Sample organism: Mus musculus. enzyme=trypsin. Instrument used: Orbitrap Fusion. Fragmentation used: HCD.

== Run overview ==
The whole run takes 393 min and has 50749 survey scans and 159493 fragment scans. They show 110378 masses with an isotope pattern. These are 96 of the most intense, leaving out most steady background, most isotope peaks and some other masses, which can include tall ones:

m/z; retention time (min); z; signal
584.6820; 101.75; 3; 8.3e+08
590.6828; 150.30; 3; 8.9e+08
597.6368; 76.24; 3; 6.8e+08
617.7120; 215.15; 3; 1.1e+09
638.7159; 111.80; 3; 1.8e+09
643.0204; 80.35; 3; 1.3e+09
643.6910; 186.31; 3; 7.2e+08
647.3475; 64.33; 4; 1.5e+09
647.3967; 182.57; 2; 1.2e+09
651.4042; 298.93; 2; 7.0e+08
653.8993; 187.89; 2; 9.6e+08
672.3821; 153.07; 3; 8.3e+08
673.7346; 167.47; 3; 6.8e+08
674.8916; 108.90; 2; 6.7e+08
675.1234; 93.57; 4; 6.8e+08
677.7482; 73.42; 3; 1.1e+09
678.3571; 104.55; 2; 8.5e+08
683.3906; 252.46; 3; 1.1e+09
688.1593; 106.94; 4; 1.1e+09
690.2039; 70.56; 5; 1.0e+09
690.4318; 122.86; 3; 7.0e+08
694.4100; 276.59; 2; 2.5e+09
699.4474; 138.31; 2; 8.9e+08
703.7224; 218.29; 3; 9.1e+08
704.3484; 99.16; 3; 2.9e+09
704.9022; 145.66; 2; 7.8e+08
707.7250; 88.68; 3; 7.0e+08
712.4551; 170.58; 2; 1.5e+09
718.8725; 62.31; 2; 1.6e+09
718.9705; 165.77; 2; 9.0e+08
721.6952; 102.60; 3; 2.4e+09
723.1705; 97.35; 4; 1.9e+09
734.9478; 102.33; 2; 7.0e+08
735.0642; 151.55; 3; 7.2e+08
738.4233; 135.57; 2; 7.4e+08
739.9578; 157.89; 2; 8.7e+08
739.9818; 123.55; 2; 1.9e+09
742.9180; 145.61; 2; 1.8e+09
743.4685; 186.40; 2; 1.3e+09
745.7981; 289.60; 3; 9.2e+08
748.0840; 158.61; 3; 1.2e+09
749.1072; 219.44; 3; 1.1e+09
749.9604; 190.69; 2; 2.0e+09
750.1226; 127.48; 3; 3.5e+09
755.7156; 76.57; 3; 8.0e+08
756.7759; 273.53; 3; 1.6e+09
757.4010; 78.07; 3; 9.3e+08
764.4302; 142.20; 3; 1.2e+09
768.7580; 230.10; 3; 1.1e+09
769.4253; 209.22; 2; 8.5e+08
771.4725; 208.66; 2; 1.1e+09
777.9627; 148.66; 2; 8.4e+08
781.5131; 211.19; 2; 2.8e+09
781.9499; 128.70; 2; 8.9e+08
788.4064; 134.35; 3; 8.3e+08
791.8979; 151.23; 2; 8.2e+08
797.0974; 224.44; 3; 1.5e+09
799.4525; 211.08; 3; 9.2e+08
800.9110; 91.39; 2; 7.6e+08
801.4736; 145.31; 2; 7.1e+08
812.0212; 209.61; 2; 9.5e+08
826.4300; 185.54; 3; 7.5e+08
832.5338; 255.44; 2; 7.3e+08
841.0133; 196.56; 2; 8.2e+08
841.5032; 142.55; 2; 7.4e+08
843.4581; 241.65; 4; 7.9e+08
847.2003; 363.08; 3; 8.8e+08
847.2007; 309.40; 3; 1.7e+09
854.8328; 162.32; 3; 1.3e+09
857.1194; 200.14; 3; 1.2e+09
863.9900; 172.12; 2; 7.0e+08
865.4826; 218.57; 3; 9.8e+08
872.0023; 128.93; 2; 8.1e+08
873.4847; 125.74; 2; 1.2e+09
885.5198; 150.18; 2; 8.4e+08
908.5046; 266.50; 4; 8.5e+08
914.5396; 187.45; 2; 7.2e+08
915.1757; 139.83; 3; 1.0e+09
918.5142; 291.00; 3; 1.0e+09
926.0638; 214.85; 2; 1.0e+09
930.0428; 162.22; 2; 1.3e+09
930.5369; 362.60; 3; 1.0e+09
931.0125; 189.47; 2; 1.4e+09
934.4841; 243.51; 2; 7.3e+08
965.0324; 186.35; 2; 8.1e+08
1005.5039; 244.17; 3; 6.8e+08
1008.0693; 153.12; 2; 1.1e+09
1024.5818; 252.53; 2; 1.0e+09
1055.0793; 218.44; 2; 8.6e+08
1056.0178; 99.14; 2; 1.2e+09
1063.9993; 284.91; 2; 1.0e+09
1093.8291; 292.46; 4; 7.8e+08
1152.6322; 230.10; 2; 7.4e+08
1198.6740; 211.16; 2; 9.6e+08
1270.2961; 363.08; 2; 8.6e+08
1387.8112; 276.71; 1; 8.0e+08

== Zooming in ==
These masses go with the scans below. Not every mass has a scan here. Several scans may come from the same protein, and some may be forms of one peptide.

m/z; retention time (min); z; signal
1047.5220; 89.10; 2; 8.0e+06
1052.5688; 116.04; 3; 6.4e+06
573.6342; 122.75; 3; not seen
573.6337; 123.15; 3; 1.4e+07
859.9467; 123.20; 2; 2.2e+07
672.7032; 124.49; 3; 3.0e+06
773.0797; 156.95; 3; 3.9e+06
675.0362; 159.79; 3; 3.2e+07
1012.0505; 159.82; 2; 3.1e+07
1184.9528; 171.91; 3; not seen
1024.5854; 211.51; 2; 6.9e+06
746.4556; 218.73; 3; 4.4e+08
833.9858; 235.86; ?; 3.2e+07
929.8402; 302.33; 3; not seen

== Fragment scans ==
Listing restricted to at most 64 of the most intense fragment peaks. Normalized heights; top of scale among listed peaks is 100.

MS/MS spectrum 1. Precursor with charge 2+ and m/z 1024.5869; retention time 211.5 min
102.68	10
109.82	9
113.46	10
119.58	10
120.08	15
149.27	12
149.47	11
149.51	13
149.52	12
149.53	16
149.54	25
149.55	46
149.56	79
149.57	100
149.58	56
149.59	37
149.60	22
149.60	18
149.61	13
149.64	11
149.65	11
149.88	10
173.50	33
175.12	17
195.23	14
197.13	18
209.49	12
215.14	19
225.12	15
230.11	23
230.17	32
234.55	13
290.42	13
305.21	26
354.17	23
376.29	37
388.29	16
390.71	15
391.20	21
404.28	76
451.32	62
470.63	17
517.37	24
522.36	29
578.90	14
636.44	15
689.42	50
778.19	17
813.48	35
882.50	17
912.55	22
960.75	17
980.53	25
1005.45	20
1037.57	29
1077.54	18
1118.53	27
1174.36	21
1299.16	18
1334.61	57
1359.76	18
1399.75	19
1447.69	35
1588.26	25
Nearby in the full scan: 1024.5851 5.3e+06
Assigned peaks:
451.32: y_1 +K(tmtpro)
522.36: y_2 +A
813.48: y_4 +YQ
912.55: y_5 +V
1359.76: y_10
404.28: b_1 +(tmtpro)-V
517.37: b_2 +I
689.42: b_4 +GN(deam)
980.53: b_7 +GSF
1037.57: b_8 +G
376.29: a_1
120.08: immonium F
305.21: cleaved tag
Possible sequences:
1) (tmtpro)-VIGN(deam)GSFGVVYQAK(tmtpro) | 98%
Source protein: Glycogen synthase kinase-3 beta (Gsk3b, Q9WV60)

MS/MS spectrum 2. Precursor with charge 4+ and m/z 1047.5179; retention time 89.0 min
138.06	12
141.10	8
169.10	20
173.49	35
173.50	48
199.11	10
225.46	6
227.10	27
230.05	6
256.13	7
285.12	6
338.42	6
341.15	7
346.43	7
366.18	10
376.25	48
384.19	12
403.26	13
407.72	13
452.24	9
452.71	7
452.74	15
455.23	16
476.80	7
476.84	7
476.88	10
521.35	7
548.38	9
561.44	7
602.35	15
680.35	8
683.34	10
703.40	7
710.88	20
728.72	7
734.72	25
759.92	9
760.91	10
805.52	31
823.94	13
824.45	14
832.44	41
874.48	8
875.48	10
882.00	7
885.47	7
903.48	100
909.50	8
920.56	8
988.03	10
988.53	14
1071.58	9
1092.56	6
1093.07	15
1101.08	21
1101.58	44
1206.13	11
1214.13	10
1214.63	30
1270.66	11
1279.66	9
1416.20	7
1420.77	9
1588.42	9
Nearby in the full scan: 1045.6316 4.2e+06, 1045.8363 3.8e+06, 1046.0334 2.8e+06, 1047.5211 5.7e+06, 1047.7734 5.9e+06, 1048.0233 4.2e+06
Assigned peaks:
548.38: y_2 +PK(tmtpro)
805.52: y_4 +TR
403.26: y_4²⁺
920.56: y_5 +D
759.92: y_10²⁺
824.45: y_11²⁺ +Q(deam)
909.50: y_13²⁺ +AV
988.53: y_15²⁺ +GT
1101.58: y_17²⁺ +PE
734.72: y_17³⁺
1214.63: y_19²⁺ +PE
376.25: b_1 +(tmtpro)-A
602.35: b_3 +PE
703.40: b_4 +T
832.44: b_5 +E
903.48: b_6 +A
1071.58: b_8 +PA
1092.56: y_17-H2O²⁺
1093.07: y_17-NH3²⁺
1206.13: y_19-NH3²⁺
1270.66: y_20-NH3²⁺
885.47: b_6-H2O
875.48: a_6
141.10: internal AP-CO
169.10: internal AP
199.11: internal PE-CO
227.10: internal PE
256.13: internal PAS
384.19: internal PASQ
455.23: internal PASQA
Possible sequences:
1) (tmtpro)-APETEAPASQAGTDEPEPEGTAVQ(deam)VQENQDTRPK(tmtpro) | 30%
2) (tmtpro)-APETEAPASQAGTDEPEPEGTAVQVQENQ(deam)DTRPK(tmtpro) | 25%
3) (tmtpro)-APETEAPASQAGTDEPEPEGTAVQVQEN(deam)QDTRPK(tmtpro) | 20%
4) (tmtpro)-APETEAPASQAGTDEPEPEGTAVQVQ(deam)ENQDTRPK(tmtpro) | 15%
Too few site-determining ions to place the modification firmly.
Source protein: Melanoma-associated antigen D1 (Maged2, Q9ER67)

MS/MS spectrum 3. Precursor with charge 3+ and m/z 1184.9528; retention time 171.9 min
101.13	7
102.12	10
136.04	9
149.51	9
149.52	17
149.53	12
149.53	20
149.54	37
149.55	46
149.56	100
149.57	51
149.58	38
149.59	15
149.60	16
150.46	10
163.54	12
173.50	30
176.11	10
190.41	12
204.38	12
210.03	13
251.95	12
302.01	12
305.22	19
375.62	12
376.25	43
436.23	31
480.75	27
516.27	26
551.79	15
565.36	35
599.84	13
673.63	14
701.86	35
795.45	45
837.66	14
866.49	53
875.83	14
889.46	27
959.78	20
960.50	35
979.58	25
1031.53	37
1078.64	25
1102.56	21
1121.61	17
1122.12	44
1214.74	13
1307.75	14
Assigned peaks:
565.36: y_2 +NK(tmtpro)
795.45: y_4 +TE
866.49: y_5 +A
979.58: y_6 +L
1078.64: y_7 +V
1307.75: y_9 +TQ
376.25: b_1 +(tmtpro)-A
889.46: b_6
960.50: b_7 +A
1031.53: b_8 +A
1102.56: b_9 +A
305.22: cleaved tag
Possible sequences:
1) (tmtpro)-APEASEAAATQASPTTQLSETQVLATENK(tmtpro) | 90%
Source protein: Melanoma-associated antigen D1 (Maged2, Q9ER67)

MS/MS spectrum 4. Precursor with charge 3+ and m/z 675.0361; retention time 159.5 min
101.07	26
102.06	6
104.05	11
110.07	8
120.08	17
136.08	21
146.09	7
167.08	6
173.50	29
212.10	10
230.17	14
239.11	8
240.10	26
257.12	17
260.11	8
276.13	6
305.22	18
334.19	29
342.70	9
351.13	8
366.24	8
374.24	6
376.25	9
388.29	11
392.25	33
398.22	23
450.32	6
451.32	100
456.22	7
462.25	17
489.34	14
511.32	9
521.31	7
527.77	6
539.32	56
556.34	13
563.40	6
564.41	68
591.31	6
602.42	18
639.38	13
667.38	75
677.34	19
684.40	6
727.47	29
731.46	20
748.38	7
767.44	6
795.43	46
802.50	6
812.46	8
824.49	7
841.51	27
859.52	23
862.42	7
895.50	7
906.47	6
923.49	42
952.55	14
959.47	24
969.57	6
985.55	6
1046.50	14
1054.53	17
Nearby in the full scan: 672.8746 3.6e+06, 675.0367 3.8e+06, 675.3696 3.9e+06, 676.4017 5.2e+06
Assigned peaks:
451.32: y_1 +K(tmtpro)
564.41: y_2 +L
727.47: y_3 +Y
841.51: y_4 +N
969.57: y_5 +Q
392.25: b_1 +(tmtpro)-S
539.32: b_2 +F
667.38: b_3 +Q
795.43: b_4 +Q
923.49: b_5 +Q
1054.53: b_6 +M
824.49: y_4-NH3
952.55: y_5-NH3
521.31: b_2-H2O
906.47: b_5-NH3
511.32: a_2
639.38: a_3
767.44: a_4
895.50: a_5
257.12: internal QQ
260.11: internal QM
276.13: internal FQ
101.07: immonium Q
104.05: immonium M
120.08: immonium F
136.08: immonium Y
305.22: cleaved tag
Possible sequences:
1) (tmtpro)-SFQQQMQNYLK(tmtpro) | 99%
Source protein: CD63 antigen (Cd63, P41731)

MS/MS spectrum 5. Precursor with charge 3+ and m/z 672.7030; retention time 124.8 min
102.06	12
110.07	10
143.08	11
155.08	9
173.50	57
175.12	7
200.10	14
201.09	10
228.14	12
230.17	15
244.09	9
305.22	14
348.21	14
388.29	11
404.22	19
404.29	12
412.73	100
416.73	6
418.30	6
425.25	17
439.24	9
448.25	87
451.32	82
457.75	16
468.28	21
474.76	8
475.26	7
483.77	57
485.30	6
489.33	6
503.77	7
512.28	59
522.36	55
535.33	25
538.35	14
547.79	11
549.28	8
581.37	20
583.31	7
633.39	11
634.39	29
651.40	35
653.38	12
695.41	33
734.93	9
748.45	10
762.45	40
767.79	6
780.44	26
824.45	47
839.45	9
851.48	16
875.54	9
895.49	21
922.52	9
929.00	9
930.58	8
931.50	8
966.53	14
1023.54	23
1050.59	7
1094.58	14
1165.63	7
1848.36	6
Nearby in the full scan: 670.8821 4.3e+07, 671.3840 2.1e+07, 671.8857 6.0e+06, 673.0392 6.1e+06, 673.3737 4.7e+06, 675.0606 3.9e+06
Assigned peaks:
451.32: y_1 +K(tmtpro)
522.36: y_2 +A
651.40: y_3 +E
780.44: y_4 +E
851.48: y_5 +A
922.52: y_6 +A
468.28: b_1 +(tmtpro)-Y
581.37: b_2 +L
695.41: b_3 +N
824.45: b_4 +E
895.49: b_5 +A
966.53: b_6 +A
1023.54: b_7 +G
1094.58: b_8 +A
1165.63: b_9 +A
633.39: y_3-H2O
200.10: internal AAG
102.06: immonium E
305.22: cleaved tag
Possible sequences:
1) (tmtpro)-YLNEAAGAAAEEAK(tmtpro) | 99%
Source protein: 5'-3' exoribonuclease 1 (Xrn1, P97789)

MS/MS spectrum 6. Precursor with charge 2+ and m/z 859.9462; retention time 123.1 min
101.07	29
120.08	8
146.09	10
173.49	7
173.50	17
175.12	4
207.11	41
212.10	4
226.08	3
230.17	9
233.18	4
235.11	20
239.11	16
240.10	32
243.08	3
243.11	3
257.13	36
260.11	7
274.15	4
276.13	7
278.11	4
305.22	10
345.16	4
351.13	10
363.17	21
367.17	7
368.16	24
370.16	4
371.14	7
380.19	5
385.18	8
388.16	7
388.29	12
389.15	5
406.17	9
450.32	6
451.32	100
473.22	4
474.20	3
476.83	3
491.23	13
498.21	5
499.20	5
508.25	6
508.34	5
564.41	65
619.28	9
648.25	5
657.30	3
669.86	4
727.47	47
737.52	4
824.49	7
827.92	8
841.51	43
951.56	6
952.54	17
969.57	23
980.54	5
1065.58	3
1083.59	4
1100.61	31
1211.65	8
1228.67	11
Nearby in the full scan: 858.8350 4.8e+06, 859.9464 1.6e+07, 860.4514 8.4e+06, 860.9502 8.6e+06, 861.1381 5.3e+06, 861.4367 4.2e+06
Compared with scan 4, this peptide measures about 304.21 Da lighter. The peaks in common include that scan's y_1, y_2, y_3, y_4 and y_5. Moved by the same mass: that scan's b_2 to 235.11, b_3 to 363.17, b_4 to 491.23, b_5 to 619.28.
Assigned peaks:
451.32: y_1 +K(tmtpro)
564.41: y_2 +L
727.47: y_3 +Y
841.51: y_4 +N
969.57: y_5 +Q
1100.61: y_6 +M
1228.67: y_7 +Q
235.11: b_2 +SF
363.17: b_3 +Q
491.23: b_4 +Q
619.28: b_5 +Q
824.49: y_4-NH3
952.54: y_5-NH3
1083.59: y_6-NH3
1211.65: y_7-NH3
345.16: b_3-H2O
473.22: b_4-H2O
474.20: b_4-NH3
207.11: a_2
243.11: internal QN
257.13: internal QQ
260.11: internal QM
276.13: internal FQ
278.11: internal NY
385.18: internal QQQ
388.16: internal QQM
406.17: internal QNY
101.07: immonium Q
120.08: immonium F
305.22: cleaved tag
Possible sequences:
1) SFQQQMQNYLK(tmtpro) | 99%
Source protein: CD63 antigen (Cd63, P41731)

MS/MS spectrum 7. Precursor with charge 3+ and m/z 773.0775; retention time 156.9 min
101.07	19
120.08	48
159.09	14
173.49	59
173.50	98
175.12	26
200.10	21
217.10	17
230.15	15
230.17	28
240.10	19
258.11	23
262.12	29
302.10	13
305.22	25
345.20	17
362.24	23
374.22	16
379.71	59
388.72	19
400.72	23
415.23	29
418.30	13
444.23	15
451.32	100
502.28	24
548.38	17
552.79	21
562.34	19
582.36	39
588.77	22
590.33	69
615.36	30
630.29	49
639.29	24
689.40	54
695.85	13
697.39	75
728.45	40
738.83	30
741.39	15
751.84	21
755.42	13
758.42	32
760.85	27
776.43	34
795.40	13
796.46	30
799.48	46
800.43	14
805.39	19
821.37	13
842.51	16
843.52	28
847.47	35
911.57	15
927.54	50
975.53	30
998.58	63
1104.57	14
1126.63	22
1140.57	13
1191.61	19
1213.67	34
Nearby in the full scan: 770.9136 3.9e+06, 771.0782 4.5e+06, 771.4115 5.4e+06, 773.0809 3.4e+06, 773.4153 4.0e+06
Assigned peaks:
175.12: y_1 +R
374.22: y_3 +QA
502.28: y_4 +Q
615.36: y_5 +L
728.45: y_6 +I
799.48: y_7 +A
927.54: y_8 +Q
998.58: y_9 +A
1126.63: y_10 +Q
1213.67: y_11 +S
362.24: b_1 +(tmtpro)-G
590.33: b_3 +PM
689.40: b_4 +V
776.43: b_5 +S
847.47: b_6 +A
975.53: b_7 +Q
1104.57: b_8 +E
1191.61: b_9 +S
758.42: b_5-H2O
562.34: a_3
101.07: immonium Q
305.22: cleaved tag
Possible sequences:
1) (tmtpro)-GPMVSAQESQAQAILQQAR | 99%
Source protein: Collagen alpha-1(V) chain (Col5a1, O88207)

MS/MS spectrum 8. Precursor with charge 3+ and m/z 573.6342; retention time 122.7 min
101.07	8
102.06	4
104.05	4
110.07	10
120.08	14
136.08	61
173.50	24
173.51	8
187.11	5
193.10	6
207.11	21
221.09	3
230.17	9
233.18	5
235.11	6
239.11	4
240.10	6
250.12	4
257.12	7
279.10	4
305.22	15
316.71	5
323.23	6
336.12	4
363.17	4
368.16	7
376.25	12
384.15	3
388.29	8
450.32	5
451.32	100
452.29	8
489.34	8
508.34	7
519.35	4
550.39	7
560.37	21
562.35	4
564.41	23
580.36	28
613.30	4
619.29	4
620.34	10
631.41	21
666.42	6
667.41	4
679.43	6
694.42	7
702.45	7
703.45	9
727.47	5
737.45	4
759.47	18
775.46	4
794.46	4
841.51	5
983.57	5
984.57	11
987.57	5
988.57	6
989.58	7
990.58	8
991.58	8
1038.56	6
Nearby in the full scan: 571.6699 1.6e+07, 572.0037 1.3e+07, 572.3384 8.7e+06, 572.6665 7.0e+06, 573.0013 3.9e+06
The same neutral mass as scan 6, at another charge and at about the same time. Shared peaks include that scan's b_2, b_3, b_5, y_1, y_2, y_3 and y_4.
Assigned peaks:
451.32: y_1 +K(tmtpro)
564.41: y_2 +L
727.47: y_3 +Y
841.51: y_4 +N
235.11: b_2 +SF
363.17: b_3 +Q
619.29: b_5 +QQ
207.11: a_2
101.07: immonium Q
104.05: immonium M
120.08: immonium F
136.08: immonium Y
305.22: cleaved tag
Possible sequences:
1) SFQQQMQNYLK(tmtpro) | 99%
Source protein: CD63 antigen (Cd63, P41731)

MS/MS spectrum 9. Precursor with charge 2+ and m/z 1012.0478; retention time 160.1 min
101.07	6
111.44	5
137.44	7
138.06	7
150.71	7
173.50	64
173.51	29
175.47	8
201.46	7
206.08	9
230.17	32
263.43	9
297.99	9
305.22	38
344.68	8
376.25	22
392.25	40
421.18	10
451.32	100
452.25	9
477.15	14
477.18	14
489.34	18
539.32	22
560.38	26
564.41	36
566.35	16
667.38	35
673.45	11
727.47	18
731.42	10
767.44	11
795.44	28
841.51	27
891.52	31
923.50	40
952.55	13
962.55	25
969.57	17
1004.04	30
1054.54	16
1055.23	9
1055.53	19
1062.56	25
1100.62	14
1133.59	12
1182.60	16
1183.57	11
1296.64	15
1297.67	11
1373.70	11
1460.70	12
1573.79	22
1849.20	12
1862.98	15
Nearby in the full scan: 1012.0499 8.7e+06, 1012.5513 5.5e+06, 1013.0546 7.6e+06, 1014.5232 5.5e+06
The same neutral mass as scan 4, in a different charge state. The peaks in common include that scan's b_4, b_5, b_6, y_1, y_2, y_3, y_4 and y_5.
Assigned peaks:
451.32: y_1 +K(tmtpro)
564.41: y_2 +L
727.47: y_3 +Y
841.51: y_4 +N
969.57: y_5 +Q
1100.62: y_6 +M
392.25: b_1 +(tmtpro)-S
539.32: b_2 +F
667.38: b_3 +Q
795.44: b_4 +Q
923.50: b_5 +Q
1054.54: b_6 +M
1182.60: b_7 +Q
1296.64: b_8 +N
952.55: y_5-NH3
767.44: a_4
101.07: immonium Q
305.22: cleaved tag
1055.53: b_6 M+1
Possible sequences:
1) (tmtpro)-SFQQQMQNYLK(tmtpro) | 99%
Source protein: CD63 antigen (Cd63, P41731)

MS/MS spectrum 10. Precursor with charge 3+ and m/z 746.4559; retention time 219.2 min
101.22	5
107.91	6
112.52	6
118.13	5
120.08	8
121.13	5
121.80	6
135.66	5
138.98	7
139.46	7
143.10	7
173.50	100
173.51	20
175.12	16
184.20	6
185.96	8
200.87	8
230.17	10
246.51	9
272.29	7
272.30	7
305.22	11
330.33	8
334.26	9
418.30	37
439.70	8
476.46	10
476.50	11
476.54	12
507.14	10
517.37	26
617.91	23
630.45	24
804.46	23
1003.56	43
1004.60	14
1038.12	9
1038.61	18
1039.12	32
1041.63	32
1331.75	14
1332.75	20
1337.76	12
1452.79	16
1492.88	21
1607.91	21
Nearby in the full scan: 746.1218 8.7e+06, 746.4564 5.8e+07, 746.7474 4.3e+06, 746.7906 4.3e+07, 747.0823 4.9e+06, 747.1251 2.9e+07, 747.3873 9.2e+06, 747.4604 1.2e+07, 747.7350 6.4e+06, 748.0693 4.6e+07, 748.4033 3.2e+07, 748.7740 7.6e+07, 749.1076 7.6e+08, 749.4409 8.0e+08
Assigned peaks: no assignments
Possible sequences: no reliable match

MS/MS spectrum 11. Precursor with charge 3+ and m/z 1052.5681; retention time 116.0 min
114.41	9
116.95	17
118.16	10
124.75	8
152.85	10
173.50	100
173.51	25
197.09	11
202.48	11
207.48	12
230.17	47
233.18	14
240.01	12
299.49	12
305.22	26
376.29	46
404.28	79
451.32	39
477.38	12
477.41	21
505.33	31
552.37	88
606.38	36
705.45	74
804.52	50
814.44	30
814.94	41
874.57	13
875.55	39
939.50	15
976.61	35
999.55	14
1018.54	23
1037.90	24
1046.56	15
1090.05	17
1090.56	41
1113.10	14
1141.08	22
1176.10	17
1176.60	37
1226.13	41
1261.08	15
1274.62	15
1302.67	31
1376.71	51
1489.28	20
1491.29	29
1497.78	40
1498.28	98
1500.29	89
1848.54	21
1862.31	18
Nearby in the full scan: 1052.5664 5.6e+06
Assigned peaks:
451.32: y_1 +K(tmtpro)
552.37: y_2 +T
1018.54: y_6
814.44: y_11²⁺
1090.56: y_17²⁺
1141.08: y_18²⁺ +T
1176.60: y_19²⁺ +A
1226.13: y_20²⁺ +V
1376.71: y_23²⁺ +TTV
404.28: b_1 +(tmtpro)-V
505.33: b_2 +T
606.38: b_3 +T
705.45: b_4 +V
804.52: b_5 +V
875.55: b_6 +A
976.61: b_7 +T
1113.10: b_19²⁺
1302.67: b_22²⁺ +YTD
376.29: a_1
1046.56: prec-H2O³⁺
305.22: cleaved tag
814.94: y_11²⁺ M+1
Possible sequences:
1) (tmtpro)-VTTVVATPGQ(deam)GPDRPQEVSYTDTK(tmtpro) | 60%
2) (tmtpro)-VTTVVATPGQGPDRPQ(deam)EVSYTDTK(tmtpro) | 20%
3) (tmtpro)-VTTVVATPGQGPDRPQEVSYTDTK(tmtpro) selected as M+1 | 10%
Source protein: Glycogen synthase kinase-3 beta (Gsk3b, Q9WV60)

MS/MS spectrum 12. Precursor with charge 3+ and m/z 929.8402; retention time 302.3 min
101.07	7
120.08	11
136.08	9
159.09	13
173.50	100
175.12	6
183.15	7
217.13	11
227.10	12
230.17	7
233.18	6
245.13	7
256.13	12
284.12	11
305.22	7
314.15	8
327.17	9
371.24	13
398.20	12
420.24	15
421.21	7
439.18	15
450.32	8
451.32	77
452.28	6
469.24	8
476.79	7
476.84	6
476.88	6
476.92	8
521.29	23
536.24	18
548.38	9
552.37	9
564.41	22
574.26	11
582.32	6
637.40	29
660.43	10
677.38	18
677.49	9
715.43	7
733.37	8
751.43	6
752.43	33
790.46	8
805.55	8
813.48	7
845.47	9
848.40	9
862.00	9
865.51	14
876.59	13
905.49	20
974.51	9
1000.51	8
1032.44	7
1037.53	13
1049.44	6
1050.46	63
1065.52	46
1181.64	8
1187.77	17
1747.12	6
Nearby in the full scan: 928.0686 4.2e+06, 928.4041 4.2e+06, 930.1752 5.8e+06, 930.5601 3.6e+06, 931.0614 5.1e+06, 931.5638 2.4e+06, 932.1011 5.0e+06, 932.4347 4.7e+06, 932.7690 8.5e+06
Assigned peaks:
451.32: y_1 +K(tmtpro)
564.41: y_2 +L
677.49: y_3 +L
805.55: y_4 +Q
876.59: y_5 +A
1187.77: y_8 +PTI
813.48: y_12²⁺
862.00: y_13²⁺ +P
420.24: b_1 +(tmtpro)-N(deam)
677.38: b_4 +GSL
790.46: b_5 +L
905.49: b_6 +D
1065.52: b_7 +C(cam)
1037.53: a_7
421.21: internal PPPE
439.18: internal PPED
536.24: internal PPPED
101.07: immonium Q
305.22: cleaved tag
Possible sequences:
1) (tmtpro)-N(deam)GSLLDC(cam)PPPEDPTIAQLLK(tmtpro) | 99%
Source protein: Phosphoinositide 3-kinase regulatory subunit 4 (Pik3r4, Q8VD65)

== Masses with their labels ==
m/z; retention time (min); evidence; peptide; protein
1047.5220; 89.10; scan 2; (tmtpro)-APETEAPASQAGTDEPEPEGTAVQ(deam)VQENQDTRPK(tmtpro) (site uncertain); Maged2
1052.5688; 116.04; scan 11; (tmtpro)-VTTVVATPGQ(deam)GPDRPQEVSYTDTK(tmtpro) (modification uncertain); Gsk3b
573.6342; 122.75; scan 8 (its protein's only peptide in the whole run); SFQQQMQNYLK(tmtpro); Cd63 (rests on one peptide)
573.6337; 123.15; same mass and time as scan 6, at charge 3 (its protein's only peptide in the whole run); SFQQQMQNYLK(tmtpro); Cd63 (rests on one peptide)
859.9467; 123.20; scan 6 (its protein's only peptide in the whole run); SFQQQMQNYLK(tmtpro); Cd63 (rests on one peptide)
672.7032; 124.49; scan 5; (tmtpro)-YLNEAAGAAAEEAK(tmtpro); Xrn1
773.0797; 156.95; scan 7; (tmtpro)-GPMVSAQESQAQAILQQAR; Col5a1
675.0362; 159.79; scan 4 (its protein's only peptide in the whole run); (tmtpro)-SFQQQMQNYLK(tmtpro); Cd63 (rests on one peptide)
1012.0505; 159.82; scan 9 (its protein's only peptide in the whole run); (tmtpro)-SFQQQMQNYLK(tmtpro); Cd63 (rests on one peptide)
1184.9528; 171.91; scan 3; (tmtpro)-APEASEAAATQASPTTQLSETQVLATENK(tmtpro); Maged2
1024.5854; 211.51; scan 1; (tmtpro)-VIGN(deam)GSFGVVYQAK(tmtpro); Gsk3b
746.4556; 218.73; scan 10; unknown; -
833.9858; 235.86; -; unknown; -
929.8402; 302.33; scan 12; (tmtpro)-N(deam)GSLLDC(cam)PPPEDPTIAQLLK(tmtpro); Pik3r4

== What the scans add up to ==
- Scans 1 and 11: 2 peptides of Glycogen synthase kinase-3 beta (Gsk3b, Q9WV60). These scans cover residues 37-74 of its 420 residues.
- Scans 2 and 3: 2 peptides of Melanoma-associated antigen D1 (Maged2, Q9ER67). These scans cover residues 72-100 and 138-171 of its 616 residues.